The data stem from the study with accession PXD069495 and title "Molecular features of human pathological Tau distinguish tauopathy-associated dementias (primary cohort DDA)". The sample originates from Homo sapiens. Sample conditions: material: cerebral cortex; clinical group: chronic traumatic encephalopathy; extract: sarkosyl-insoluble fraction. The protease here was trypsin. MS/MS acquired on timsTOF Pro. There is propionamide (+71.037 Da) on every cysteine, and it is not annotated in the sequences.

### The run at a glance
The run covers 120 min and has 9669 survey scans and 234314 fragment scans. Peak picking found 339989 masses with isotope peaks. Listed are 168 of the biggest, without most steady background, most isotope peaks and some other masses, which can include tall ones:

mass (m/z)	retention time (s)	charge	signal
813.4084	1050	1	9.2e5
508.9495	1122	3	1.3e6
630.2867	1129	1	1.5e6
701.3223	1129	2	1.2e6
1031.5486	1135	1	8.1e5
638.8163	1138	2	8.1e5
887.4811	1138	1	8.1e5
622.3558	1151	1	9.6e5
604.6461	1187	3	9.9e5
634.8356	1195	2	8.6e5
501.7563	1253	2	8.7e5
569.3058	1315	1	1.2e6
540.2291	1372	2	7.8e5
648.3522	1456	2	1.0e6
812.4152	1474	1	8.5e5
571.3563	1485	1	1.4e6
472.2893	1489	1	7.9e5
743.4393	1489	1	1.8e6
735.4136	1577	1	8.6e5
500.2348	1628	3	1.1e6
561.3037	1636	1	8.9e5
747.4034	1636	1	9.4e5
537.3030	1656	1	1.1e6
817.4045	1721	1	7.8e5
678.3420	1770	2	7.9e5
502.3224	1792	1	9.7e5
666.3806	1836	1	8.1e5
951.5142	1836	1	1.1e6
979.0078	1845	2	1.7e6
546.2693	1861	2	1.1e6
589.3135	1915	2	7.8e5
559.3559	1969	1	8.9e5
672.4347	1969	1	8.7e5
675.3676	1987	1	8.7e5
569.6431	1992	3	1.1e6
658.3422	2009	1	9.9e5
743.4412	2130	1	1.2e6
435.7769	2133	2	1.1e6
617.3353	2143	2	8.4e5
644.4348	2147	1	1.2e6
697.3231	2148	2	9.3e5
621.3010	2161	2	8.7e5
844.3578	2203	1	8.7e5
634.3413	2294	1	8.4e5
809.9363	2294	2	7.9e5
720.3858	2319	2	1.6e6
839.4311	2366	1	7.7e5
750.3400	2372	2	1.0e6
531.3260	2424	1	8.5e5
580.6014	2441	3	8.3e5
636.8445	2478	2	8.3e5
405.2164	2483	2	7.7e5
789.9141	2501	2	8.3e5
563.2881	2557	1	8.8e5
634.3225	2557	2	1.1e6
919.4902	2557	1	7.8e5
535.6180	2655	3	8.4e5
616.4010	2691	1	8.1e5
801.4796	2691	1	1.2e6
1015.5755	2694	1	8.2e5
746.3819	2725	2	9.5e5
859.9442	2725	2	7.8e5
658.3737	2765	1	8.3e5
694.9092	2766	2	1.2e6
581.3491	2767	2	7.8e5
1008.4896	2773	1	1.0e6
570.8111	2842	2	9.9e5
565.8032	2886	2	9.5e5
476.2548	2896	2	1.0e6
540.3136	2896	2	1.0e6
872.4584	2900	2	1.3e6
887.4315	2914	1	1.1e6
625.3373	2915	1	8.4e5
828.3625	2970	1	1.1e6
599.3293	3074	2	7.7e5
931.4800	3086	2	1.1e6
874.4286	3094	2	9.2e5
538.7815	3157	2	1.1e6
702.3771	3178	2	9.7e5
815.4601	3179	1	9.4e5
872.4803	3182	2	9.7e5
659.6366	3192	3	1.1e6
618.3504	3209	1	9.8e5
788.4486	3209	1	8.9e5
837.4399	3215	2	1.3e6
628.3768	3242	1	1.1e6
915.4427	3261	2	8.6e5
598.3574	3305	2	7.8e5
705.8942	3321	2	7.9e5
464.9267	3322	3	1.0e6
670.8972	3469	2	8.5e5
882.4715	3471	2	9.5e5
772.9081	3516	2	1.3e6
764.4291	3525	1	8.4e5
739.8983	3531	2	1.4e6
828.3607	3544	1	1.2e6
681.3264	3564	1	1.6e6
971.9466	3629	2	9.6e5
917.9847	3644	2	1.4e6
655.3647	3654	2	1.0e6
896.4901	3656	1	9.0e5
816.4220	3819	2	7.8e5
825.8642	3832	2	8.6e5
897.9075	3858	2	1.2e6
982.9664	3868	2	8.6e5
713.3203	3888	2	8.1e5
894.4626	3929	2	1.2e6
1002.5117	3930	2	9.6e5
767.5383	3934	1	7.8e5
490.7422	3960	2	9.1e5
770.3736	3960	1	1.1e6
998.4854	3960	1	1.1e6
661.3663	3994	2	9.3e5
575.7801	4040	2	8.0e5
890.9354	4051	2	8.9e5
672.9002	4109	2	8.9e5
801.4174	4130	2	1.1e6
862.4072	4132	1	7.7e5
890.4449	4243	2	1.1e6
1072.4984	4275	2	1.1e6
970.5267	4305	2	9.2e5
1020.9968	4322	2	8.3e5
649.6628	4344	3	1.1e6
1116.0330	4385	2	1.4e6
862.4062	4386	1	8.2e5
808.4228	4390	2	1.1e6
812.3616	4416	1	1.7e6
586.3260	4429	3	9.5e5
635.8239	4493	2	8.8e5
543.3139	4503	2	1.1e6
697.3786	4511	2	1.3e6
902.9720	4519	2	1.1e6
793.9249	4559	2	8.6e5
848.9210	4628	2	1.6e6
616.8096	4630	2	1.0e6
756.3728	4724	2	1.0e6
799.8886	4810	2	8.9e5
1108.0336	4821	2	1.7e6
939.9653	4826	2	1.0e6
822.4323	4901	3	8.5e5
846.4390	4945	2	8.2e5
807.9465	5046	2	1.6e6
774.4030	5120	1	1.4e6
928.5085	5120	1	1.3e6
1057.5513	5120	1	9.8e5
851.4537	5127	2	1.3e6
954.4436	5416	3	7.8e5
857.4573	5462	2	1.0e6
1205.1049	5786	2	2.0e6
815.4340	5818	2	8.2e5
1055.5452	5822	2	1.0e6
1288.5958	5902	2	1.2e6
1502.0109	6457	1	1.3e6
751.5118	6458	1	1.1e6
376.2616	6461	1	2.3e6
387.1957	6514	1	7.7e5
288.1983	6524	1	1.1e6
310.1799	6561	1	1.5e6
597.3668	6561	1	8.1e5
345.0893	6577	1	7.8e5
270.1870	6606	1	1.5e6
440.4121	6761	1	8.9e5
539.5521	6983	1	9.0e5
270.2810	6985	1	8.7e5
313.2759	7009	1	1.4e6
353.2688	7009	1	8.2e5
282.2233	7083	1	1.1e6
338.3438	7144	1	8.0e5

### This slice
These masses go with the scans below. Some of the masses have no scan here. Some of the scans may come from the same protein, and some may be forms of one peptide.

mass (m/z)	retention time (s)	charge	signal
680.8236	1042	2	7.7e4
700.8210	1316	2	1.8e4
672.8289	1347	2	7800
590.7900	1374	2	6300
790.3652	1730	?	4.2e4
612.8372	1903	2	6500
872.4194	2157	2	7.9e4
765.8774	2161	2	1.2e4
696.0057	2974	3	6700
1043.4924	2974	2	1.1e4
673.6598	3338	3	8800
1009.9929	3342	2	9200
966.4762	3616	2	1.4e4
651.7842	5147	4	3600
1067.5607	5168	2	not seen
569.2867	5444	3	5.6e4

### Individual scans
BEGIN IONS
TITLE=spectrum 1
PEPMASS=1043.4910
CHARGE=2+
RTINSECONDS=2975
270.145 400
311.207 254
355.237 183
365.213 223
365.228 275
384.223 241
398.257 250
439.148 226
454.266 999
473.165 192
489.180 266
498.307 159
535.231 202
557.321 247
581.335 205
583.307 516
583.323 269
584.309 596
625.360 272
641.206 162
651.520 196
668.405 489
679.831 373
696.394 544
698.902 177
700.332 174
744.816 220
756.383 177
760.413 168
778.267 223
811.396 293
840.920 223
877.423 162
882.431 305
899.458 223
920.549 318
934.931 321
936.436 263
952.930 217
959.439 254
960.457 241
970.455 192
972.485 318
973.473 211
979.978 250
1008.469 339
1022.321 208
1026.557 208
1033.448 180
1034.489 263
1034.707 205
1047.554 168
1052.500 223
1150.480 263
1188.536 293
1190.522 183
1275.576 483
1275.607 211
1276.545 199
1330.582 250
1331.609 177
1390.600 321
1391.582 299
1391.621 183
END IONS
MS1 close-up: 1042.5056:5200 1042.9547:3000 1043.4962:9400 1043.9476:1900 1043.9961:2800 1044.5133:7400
Peptide candidates:
#1 APTLAELDSSESEEETLHK (0.99)
From: Protein spire homolog 1 (SPIRE1, Q08AE8)
Identified fragments: y_4+ 498.307, y_6+ 756.383, y_10+ 1188.536, y_11+ 1275.576, y_12+ 1390.600, y_17++ 959.439, b_3+ 270.145, b_5+ 454.266, b_6+ 583.307, b_7+ 696.394, b_13+ 1330.582, b_18++ 970.455, b_4-H2O+ 365.213, precursor-H2O++ 1034.489, internal EEET 489.180, internal PTLAEL 625.360

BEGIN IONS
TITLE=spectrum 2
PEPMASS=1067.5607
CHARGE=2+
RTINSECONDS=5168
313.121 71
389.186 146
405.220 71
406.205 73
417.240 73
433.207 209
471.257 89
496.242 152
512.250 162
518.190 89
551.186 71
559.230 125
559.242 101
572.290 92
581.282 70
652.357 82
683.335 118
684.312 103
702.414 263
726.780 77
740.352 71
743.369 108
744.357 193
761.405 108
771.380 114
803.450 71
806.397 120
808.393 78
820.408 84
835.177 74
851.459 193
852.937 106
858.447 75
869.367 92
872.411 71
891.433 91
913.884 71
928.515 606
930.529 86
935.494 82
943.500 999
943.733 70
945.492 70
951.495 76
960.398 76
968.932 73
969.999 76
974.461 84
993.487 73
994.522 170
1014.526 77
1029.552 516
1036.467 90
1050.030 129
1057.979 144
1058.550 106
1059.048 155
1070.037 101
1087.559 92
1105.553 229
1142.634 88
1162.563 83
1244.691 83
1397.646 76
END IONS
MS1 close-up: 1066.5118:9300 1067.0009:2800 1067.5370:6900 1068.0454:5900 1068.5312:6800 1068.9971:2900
Peptide candidates:
#1 FTPSPVDFTITPETLQNVK (0.90)
From: Vacuolar protein sorting-associated protein 26C (VPS26C, O14972)
Identified fragments: y_6+ 702.414, y_8+ 928.515, y_9+ 1029.552, y_10+ 1142.634, y_15++ 851.459, y_17++ 943.500, b_4+ 433.207, b_7+ 744.357, b_8+ 891.433, b_10+ 1105.553, y_4-NH3+ 471.257, b_5-H2O+ 512.250, b_9-H2O+ 974.461, b_10-H2O+ 1087.559, precursor-H2O++ 1058.550, precursor-NH3++ 1059.048, internal PSPVD 496.242, internal PETLQN 683.335

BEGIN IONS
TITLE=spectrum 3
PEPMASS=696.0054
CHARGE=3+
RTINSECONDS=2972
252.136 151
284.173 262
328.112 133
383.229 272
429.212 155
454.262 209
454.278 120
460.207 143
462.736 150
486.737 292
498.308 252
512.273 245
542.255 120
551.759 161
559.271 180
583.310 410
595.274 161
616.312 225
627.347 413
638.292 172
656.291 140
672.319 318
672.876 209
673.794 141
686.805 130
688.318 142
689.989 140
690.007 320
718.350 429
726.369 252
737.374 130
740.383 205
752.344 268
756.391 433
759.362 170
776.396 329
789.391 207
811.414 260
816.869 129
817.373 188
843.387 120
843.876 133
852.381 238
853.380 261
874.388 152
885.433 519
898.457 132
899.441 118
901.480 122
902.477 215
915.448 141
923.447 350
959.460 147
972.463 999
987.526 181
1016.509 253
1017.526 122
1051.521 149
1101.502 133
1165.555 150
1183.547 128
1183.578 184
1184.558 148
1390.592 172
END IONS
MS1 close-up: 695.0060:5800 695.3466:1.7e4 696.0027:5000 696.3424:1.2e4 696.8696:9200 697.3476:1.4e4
The same neutral mass as scan 1, in a different charge state and at about the same time. Shared peaks include that scan's b_5+, b_6+, y_4+, y_6+, y_12+ and y_17++.
Peptide candidates:
#1 APTLAELDSSESEEETLHK (0.99)
From: Protein spire homolog 1 (SPIRE1, Q08AE8)
Identified fragments: y_2+ 284.173, y_4+ 498.308, y_5+ 627.347, y_6+ 756.391, y_7+ 885.433, y_8+ 972.463, y_8++ 486.737, y_9+ 1101.502, y_11++ 638.292, y_12+ 1390.592, y_13++ 752.344, y_14++ 816.869, y_15++ 852.381, y_17++ 959.460, y_18+++ 672.319, b_4+ 383.229, b_5+ 454.262, b_6+ 583.310, b_8+ 811.414, b_9+ 898.457, y_9-H2O++ 542.255, y_12-H2O++ 686.805, y_15-H2O++ 843.387, y_15-NH3++ 843.876, b_3-H2O+ 252.136, b_12-H2O+ 1183.547, precursor-H2O+++ 689.989, internal PTLAE 512.273, y_14++ iso1 817.373, b_12-H2O+ iso1 1184.558

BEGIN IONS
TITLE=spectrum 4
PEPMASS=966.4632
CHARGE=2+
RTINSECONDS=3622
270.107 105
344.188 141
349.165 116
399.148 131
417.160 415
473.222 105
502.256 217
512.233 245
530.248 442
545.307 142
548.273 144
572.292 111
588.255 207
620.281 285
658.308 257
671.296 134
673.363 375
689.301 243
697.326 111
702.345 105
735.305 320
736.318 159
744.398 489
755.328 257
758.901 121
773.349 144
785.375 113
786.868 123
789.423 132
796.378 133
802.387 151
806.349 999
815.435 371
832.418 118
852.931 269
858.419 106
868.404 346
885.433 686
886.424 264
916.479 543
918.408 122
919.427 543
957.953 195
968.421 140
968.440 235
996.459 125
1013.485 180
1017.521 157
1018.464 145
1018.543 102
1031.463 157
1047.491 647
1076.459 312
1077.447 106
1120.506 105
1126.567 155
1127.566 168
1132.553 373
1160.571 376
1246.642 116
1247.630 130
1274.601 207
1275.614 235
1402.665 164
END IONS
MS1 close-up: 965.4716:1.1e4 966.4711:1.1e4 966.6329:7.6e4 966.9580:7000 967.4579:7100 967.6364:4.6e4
Peptide candidates:
#1 DATEIQNIQIADGDVCR (0.99)
From: Vacuolar protein sorting-associated protein 26C (VPS26C, O14972)
Identified fragments: y_2+ 349.165, y_5+ 620.281, y_6+ 735.305, y_7+ 806.349, y_8+ 919.427, y_9+ 1047.491, y_10+ 1160.571, y_11+ 1274.601, y_12+ 1402.665, b_4+ 417.160, b_5+ 530.248, b_6+ 658.308, b_8+ 885.433, b_9+ 1013.485, b_10+ 1126.567, b_3-H2O+ 270.107, b_4-H2O+ 399.148, b_5-H2O+ 512.233, b_7-NH3+ 755.328, b_8-NH3+ 868.404, b_9-NH3+ 996.459, precursor-NH3++ 957.953, b_10+ iso1 1127.566, y_11+ iso1 1275.614

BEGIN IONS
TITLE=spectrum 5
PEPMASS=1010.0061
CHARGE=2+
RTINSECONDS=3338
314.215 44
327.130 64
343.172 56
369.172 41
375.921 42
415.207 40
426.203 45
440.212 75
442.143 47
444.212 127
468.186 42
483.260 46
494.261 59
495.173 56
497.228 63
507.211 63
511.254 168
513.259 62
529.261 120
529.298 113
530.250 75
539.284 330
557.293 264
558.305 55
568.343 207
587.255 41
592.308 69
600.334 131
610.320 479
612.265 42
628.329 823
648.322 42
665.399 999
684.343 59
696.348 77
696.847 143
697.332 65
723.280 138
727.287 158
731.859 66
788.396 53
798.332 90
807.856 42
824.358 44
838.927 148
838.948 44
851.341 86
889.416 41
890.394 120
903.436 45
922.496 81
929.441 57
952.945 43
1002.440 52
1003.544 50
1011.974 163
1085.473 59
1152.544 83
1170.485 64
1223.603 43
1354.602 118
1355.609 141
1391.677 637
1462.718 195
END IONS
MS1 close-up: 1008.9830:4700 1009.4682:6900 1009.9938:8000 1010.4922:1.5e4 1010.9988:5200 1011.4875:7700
Peptide candidates:
#1 DGAVTLAPAADDAGEPPPVAGK (0.90)
From: Protein spire homolog 1 (SPIRE1, Q08AE8)
Identified fragments: y_6+ 568.343, y_7+ 665.399, y_10+ 922.496, y_12+ 1152.544, y_13+ 1223.603, y_15+ 1391.677, y_15++ 696.348, y_16+ 1462.718, y_16++ 731.859, y_17++ 788.396, y_18++ 838.927, b_5+ 444.212, b_6+ 557.293, b_7+ 628.329, b_15+ 1354.602, b_5-H2O+ 426.203, b_6-H2O+ 539.284, b_7-H2O+ 610.320, a_6+ 529.298, a_7+ 600.334, b_15+ iso1 1355.609

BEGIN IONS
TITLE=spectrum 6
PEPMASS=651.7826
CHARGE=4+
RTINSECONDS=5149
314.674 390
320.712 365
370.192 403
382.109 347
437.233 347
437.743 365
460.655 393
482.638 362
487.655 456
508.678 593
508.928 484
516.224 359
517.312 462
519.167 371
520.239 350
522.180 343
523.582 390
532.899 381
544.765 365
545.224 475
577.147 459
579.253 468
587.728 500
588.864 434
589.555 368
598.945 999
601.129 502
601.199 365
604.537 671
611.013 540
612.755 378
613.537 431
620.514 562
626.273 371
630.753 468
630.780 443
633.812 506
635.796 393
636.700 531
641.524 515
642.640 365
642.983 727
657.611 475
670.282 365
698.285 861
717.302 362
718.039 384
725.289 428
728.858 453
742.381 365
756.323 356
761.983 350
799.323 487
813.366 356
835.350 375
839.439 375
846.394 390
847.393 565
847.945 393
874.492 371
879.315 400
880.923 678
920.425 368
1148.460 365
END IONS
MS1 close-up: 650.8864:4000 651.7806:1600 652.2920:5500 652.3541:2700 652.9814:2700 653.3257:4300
Peptide candidates: unidentified

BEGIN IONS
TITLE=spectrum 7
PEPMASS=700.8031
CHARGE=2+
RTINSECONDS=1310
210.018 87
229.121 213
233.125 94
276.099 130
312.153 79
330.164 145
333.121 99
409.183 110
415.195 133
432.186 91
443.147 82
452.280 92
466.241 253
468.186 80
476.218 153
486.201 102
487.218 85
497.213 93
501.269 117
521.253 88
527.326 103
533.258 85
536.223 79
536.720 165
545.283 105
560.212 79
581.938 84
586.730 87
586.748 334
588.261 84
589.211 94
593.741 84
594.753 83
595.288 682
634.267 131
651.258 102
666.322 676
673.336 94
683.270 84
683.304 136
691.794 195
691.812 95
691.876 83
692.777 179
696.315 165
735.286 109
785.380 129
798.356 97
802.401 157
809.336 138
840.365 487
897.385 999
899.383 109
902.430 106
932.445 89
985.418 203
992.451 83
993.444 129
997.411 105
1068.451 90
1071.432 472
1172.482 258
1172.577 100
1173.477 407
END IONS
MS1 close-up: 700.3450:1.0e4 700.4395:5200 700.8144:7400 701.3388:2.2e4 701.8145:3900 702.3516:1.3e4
Peptide candidates:
#1 VETCGCAEGYAR (0.99)
From: Vacuolar protein sorting-associated protein 26C (VPS26C, O14972)
Identified fragments: y_4+ 466.241, y_5+ 595.288, y_6+ 666.322, y_7+ 840.365, y_8+ 897.385, y_9+ 1071.432, y_9++ 536.223, y_10+ 1172.482, y_10++ 586.748, y_11++ 651.258, b_2+ 229.121, b_3+ 330.164, b_6+ 735.286, b_3-H2O+ 312.153, b_4-H2O+ 486.201, precursor-H2O++ 691.794, internal TCG 333.121

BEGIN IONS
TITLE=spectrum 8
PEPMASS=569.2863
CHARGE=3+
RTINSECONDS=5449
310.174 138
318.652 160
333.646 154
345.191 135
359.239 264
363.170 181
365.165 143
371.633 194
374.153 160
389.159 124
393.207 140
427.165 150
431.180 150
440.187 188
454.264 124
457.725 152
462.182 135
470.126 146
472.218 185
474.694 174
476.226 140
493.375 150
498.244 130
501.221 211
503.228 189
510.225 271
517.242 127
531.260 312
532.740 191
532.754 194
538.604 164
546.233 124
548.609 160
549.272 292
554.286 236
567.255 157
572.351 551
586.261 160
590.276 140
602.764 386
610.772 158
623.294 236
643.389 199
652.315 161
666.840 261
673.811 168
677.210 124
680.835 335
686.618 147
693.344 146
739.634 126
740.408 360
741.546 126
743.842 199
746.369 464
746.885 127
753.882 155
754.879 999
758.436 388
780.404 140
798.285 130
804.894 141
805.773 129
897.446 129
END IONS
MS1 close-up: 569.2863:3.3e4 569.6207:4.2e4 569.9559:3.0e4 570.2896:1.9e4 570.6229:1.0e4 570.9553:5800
Peptide candidates:
#1 KTQSSGSGQGSEAPEKK (0.60)
#2 other (0.40)
From: Otoferlin (OTOF, Q9HC10), if the peptide is right
Identified fragments: y_5+ 572.351, b_11++ 503.228

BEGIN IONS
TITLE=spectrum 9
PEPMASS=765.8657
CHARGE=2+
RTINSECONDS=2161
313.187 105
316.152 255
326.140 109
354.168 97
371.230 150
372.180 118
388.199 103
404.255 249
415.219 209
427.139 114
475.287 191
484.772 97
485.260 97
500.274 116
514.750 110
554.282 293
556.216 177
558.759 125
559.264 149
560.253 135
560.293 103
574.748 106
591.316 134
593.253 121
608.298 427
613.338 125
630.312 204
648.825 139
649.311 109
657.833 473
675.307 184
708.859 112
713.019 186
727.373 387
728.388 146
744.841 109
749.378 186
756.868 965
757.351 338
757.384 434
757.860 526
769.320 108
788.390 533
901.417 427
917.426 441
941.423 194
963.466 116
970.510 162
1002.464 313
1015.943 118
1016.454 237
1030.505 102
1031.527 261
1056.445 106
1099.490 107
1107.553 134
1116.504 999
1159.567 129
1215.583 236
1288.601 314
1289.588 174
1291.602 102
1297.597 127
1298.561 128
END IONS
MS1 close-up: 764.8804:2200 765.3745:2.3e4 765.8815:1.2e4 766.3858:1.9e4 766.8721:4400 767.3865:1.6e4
Peptide candidates:
#1 TDVVNTCHDAGISK (0.99)
From: RNA-splicing ligase RtcB homolog (RTCB, Q9Y3I0)
Identified fragments: y_4+ 404.255, y_5+ 475.287, y_7+ 727.373, y_8+ 901.417, y_9+ 1002.464, y_10+ 1116.504, y_10++ 558.759, y_11+ 1215.583, y_11++ 608.298, y_12++ 657.833, b_3+ 316.152, b_4+ 415.219, b_6+ 630.312, b_8+ 941.423, b_9+ 1056.445, b_12+ 1297.597, y_10-NH3+ 1099.490, y_12-H2O++ 648.825, y_12-NH3++ 649.311, precursor-H2O++ 756.868, precursor-NH3++ 757.351, internal VVN 313.187, internal CHD 427.139, y_10++ iso1 559.264

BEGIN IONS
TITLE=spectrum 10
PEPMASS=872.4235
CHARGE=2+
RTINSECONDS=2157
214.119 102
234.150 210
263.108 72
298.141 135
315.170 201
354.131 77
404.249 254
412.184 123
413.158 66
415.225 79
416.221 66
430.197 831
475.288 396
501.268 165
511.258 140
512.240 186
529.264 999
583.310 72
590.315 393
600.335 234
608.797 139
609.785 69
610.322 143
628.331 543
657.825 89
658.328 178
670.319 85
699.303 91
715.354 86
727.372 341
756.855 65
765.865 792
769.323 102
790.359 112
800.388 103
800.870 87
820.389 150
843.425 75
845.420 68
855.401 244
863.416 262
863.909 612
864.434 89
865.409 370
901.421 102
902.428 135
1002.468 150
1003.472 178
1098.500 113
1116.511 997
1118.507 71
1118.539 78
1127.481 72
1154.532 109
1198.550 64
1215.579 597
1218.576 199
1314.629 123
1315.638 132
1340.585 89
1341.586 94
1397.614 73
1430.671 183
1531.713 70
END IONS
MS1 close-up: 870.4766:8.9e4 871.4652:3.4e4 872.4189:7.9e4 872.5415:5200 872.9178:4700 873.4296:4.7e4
Compared with scan 9, this peptide measures about 213.12 Da heavier. Recurring here: scan 9's y_4+, y_5+, y_7+, y_8+, y_9+, y_10+, y_11+ and y_12++. Shifted by that mass: scan 9's b_3+ to 529.264 (b_5+ here), b_4+ to 628.331 (b_6+ here), b_6+ to 843.425 (b_8+ here), b_8+ to 1154.532 (b_10+ here).
Peptide candidates:
#1 NVTDVVNTCHDAGISK (0.99)
From: RNA-splicing ligase RtcB homolog (RTCB, Q9Y3I0)
Identified fragments: y_4+ 404.249, y_5+ 475.288, y_6+ 590.315, y_7+ 727.372, y_8+ 901.421, y_9+ 1002.468, y_10+ 1116.511, y_11+ 1215.579, y_12+ 1314.629, y_12++ 657.825, y_13++ 715.354, y_14++ 765.865, b_2+ 214.119, b_3+ 315.170, b_4+ 430.197, b_5+ 529.264, b_6+ 628.331, b_8+ 843.425, b_10+ 1154.532, b_12+ 1340.585, b_13+ 1397.614, b_13++ 699.303, y_10-H2O+ 1098.500, y_11-NH3+ 1198.550, y_14-H2O++ 756.855, b_3-NH3+ 298.141, b_4-H2O+ 412.184, b_5-H2O+ 511.258, b_5-NH3+ 512.240, b_6-H2O+ 610.322, b_15-H2O++ 790.359, a_5+ 501.268, a_6+ 600.335, precursor-H2O++ 863.416, precursor-NH3++ 863.909, internal TCH 413.158, y_9+ iso1 1003.472, y_12+ iso1 1315.638, b_12+ iso1 1341.586

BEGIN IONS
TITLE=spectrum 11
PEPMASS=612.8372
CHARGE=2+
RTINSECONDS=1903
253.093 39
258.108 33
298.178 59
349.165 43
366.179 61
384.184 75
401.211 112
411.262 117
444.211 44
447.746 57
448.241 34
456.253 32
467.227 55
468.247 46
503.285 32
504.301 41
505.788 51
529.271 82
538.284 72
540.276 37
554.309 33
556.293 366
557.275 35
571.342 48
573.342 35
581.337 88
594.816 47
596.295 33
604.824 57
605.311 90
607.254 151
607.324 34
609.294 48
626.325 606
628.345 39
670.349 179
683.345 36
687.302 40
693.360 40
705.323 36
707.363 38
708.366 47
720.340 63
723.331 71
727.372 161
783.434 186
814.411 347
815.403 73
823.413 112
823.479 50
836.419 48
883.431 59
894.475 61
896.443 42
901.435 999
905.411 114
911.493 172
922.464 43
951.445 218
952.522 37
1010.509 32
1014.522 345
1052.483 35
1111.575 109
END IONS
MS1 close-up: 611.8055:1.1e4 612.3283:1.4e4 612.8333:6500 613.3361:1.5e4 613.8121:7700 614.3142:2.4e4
Peptide candidates:
#1 LPISSTPQPER (0.99)
From: Protein spire homolog 1 (SPIRE1, Q08AE8)
Identified fragments: y_3+ 401.211, y_4+ 529.271, y_5+ 626.325, y_6+ 727.372, y_7+ 814.411, y_8+ 901.435, y_9+ 1014.522, y_10+ 1111.575, y_10++ 556.293, b_4+ 411.262, y_3-NH3+ 384.184, y_5-NH3+ 609.294, y_8-H2O+ 883.431, b_6-H2O+ 581.337, internal PIS 298.178

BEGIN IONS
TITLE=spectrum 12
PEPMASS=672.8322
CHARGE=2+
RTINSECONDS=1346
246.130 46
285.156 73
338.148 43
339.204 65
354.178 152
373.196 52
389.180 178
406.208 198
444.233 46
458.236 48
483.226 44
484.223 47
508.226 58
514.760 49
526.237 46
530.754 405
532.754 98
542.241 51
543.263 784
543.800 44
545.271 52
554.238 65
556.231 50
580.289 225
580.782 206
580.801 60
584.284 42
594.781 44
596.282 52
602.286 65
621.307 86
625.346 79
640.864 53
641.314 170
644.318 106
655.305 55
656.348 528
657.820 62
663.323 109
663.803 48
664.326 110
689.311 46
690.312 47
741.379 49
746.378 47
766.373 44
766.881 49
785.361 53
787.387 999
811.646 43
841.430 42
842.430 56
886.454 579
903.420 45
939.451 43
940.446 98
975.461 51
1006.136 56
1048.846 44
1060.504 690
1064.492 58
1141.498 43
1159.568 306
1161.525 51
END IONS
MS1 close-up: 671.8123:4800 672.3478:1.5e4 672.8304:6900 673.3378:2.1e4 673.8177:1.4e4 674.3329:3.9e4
Peptide candidates:
#1 GQVCVMIHSGSR (0.99)
From: RNA-splicing ligase RtcB homolog (RTCB, Q9Y3I0)
Identified fragments: y_4+ 406.208, y_5+ 543.263, y_6+ 656.348, y_7+ 787.387, y_8+ 886.454, y_9+ 1060.504, y_9++ 530.754, y_10+ 1159.568, y_10++ 580.289, y_11++ 644.318, b_3+ 285.156, b_6+ 689.311, b_8+ 939.451, y_4-NH3+ 389.180, y_5-NH3+ 526.237, b_7-NH3+ 785.361

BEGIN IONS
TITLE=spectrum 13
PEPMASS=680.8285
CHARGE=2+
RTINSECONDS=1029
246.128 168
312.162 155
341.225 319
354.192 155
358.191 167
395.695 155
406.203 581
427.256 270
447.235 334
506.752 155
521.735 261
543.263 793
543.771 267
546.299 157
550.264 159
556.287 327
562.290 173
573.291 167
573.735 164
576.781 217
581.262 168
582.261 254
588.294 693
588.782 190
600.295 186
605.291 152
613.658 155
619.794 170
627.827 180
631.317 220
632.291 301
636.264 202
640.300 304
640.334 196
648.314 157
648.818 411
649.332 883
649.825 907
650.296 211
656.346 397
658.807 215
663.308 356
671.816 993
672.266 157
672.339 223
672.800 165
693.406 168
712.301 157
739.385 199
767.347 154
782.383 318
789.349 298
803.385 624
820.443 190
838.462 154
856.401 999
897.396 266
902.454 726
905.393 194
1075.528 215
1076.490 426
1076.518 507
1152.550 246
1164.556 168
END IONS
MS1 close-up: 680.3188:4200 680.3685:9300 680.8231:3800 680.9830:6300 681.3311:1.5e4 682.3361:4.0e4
Compared with scan 12, this peptide measures about 15.99 Da heavier. Recurring here: that scan's y_4+, y_5+ and y_6+. Shifted by that mass, divided by the ion's charge: that scan's y_7+ to 803.385, y_8+ to 902.454, y_9+ to 1076.490, y_10++ to 588.294.
Peptide candidates:
#1 GQVCVM(+15.99)IHSGSR (0.99)
From: RNA-splicing ligase RtcB homolog (RTCB, Q9Y3I0)
Identified fragments: y_4+ 406.203, y_5+ 543.263, y_6+ 656.346, y_7+ 803.385, y_8+ 902.454, y_9+ 1076.490, y_10++ 588.294, b_9++ 521.735, b_10++ 550.264, y_7-CH4SO+ 739.385, y_10-CH4SO++ 556.287, precursor-H2O++ 671.816
Further peaks fit a co-eluting peptide: VVDLM(+15.99)AHM(+15.99)ASKE, charge 2, m/z 681.83; its peaks: b_4+ 427.256, y_5+ 581.262, b_7+ 782.383, y_7+ 789.349

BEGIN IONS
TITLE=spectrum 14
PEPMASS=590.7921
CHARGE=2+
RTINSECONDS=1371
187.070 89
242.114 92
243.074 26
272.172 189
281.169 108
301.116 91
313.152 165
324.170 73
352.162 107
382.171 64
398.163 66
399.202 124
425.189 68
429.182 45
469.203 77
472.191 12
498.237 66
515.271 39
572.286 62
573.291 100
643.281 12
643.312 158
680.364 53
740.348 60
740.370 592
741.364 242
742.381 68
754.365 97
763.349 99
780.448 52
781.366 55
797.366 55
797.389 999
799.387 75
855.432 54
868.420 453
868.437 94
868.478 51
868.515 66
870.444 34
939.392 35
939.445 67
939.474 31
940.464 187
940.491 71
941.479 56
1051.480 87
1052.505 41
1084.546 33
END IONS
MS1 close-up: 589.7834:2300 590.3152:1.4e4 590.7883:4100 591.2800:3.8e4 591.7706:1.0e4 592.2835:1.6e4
Peptide candidates:
#1 (+42.01)-AQAAGPAGGGEPR (0.99)
From: Protein spire homolog 1 (SPIRE1, Q08AE8)
Identified fragments: y_2+ 272.172, y_6+ 572.286, y_7+ 643.312, y_8+ 740.370, y_9+ 797.389, y_9++ 399.202, y_10+ 868.420, y_11+ 939.474, b_2+ 242.114, b_3+ 313.152, y_5-NH3+ 498.237, b_10-NH3+ 763.349, internal GE 187.070, internal GGGE 301.116, internal PAGGGE 469.203

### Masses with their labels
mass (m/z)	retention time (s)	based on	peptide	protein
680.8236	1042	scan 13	GQVCVM(+15.99)IHSGSR	RTCB
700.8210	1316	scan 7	VETCGCAEGYAR	VPS26C
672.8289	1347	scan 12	GQVCVMIHSGSR	RTCB
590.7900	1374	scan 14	(+42.01)-AQAAGPAGGGEPR	SPIRE1
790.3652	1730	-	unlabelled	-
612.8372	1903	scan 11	LPISSTPQPER	SPIRE1
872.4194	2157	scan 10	NVTDVVNTCHDAGISK	RTCB
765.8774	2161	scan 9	TDVVNTCHDAGISK	RTCB
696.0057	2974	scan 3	APTLAELDSSESEEETLHK	SPIRE1
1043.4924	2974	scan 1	APTLAELDSSESEEETLHK	SPIRE1
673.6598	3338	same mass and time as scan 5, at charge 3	DGAVTLAPAADDAGEPPPVAGK	SPIRE1
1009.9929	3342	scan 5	DGAVTLAPAADDAGEPPPVAGK	SPIRE1
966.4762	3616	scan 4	DATEIQNIQIADGDVCR	VPS26C
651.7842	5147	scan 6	unlabelled	-
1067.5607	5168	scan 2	FTPSPVDFTITPETLQNVK	VPS26C
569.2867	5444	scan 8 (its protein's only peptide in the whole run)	KTQSSGSGQGSEAPEKK (uncertain)	OTOF, if the peptide is right (rests on one peptide)

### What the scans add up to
- Scans 1, 3, 5, 11 and 14: 4 peptides of Protein spire homolog 1 (SPIRE1, Q08AE8). These scans cover residues 2-14, 93-114, 456-474 and 504-514 of its 756 residues.
- Scans 2, 4 and 7: 3 peptides of Vacuolar protein sorting-associated protein 26C (VPS26C, O14972). These scans cover residues 150-168 and 216-244 of its 297 residues.
- Scans 9, 10, 12 and 13: 3 peptides of RNA-splicing ligase RtcB homolog (RTCB, Q9Y3I0). These scans cover residues 252-263 and 477-492 of its 505 residues.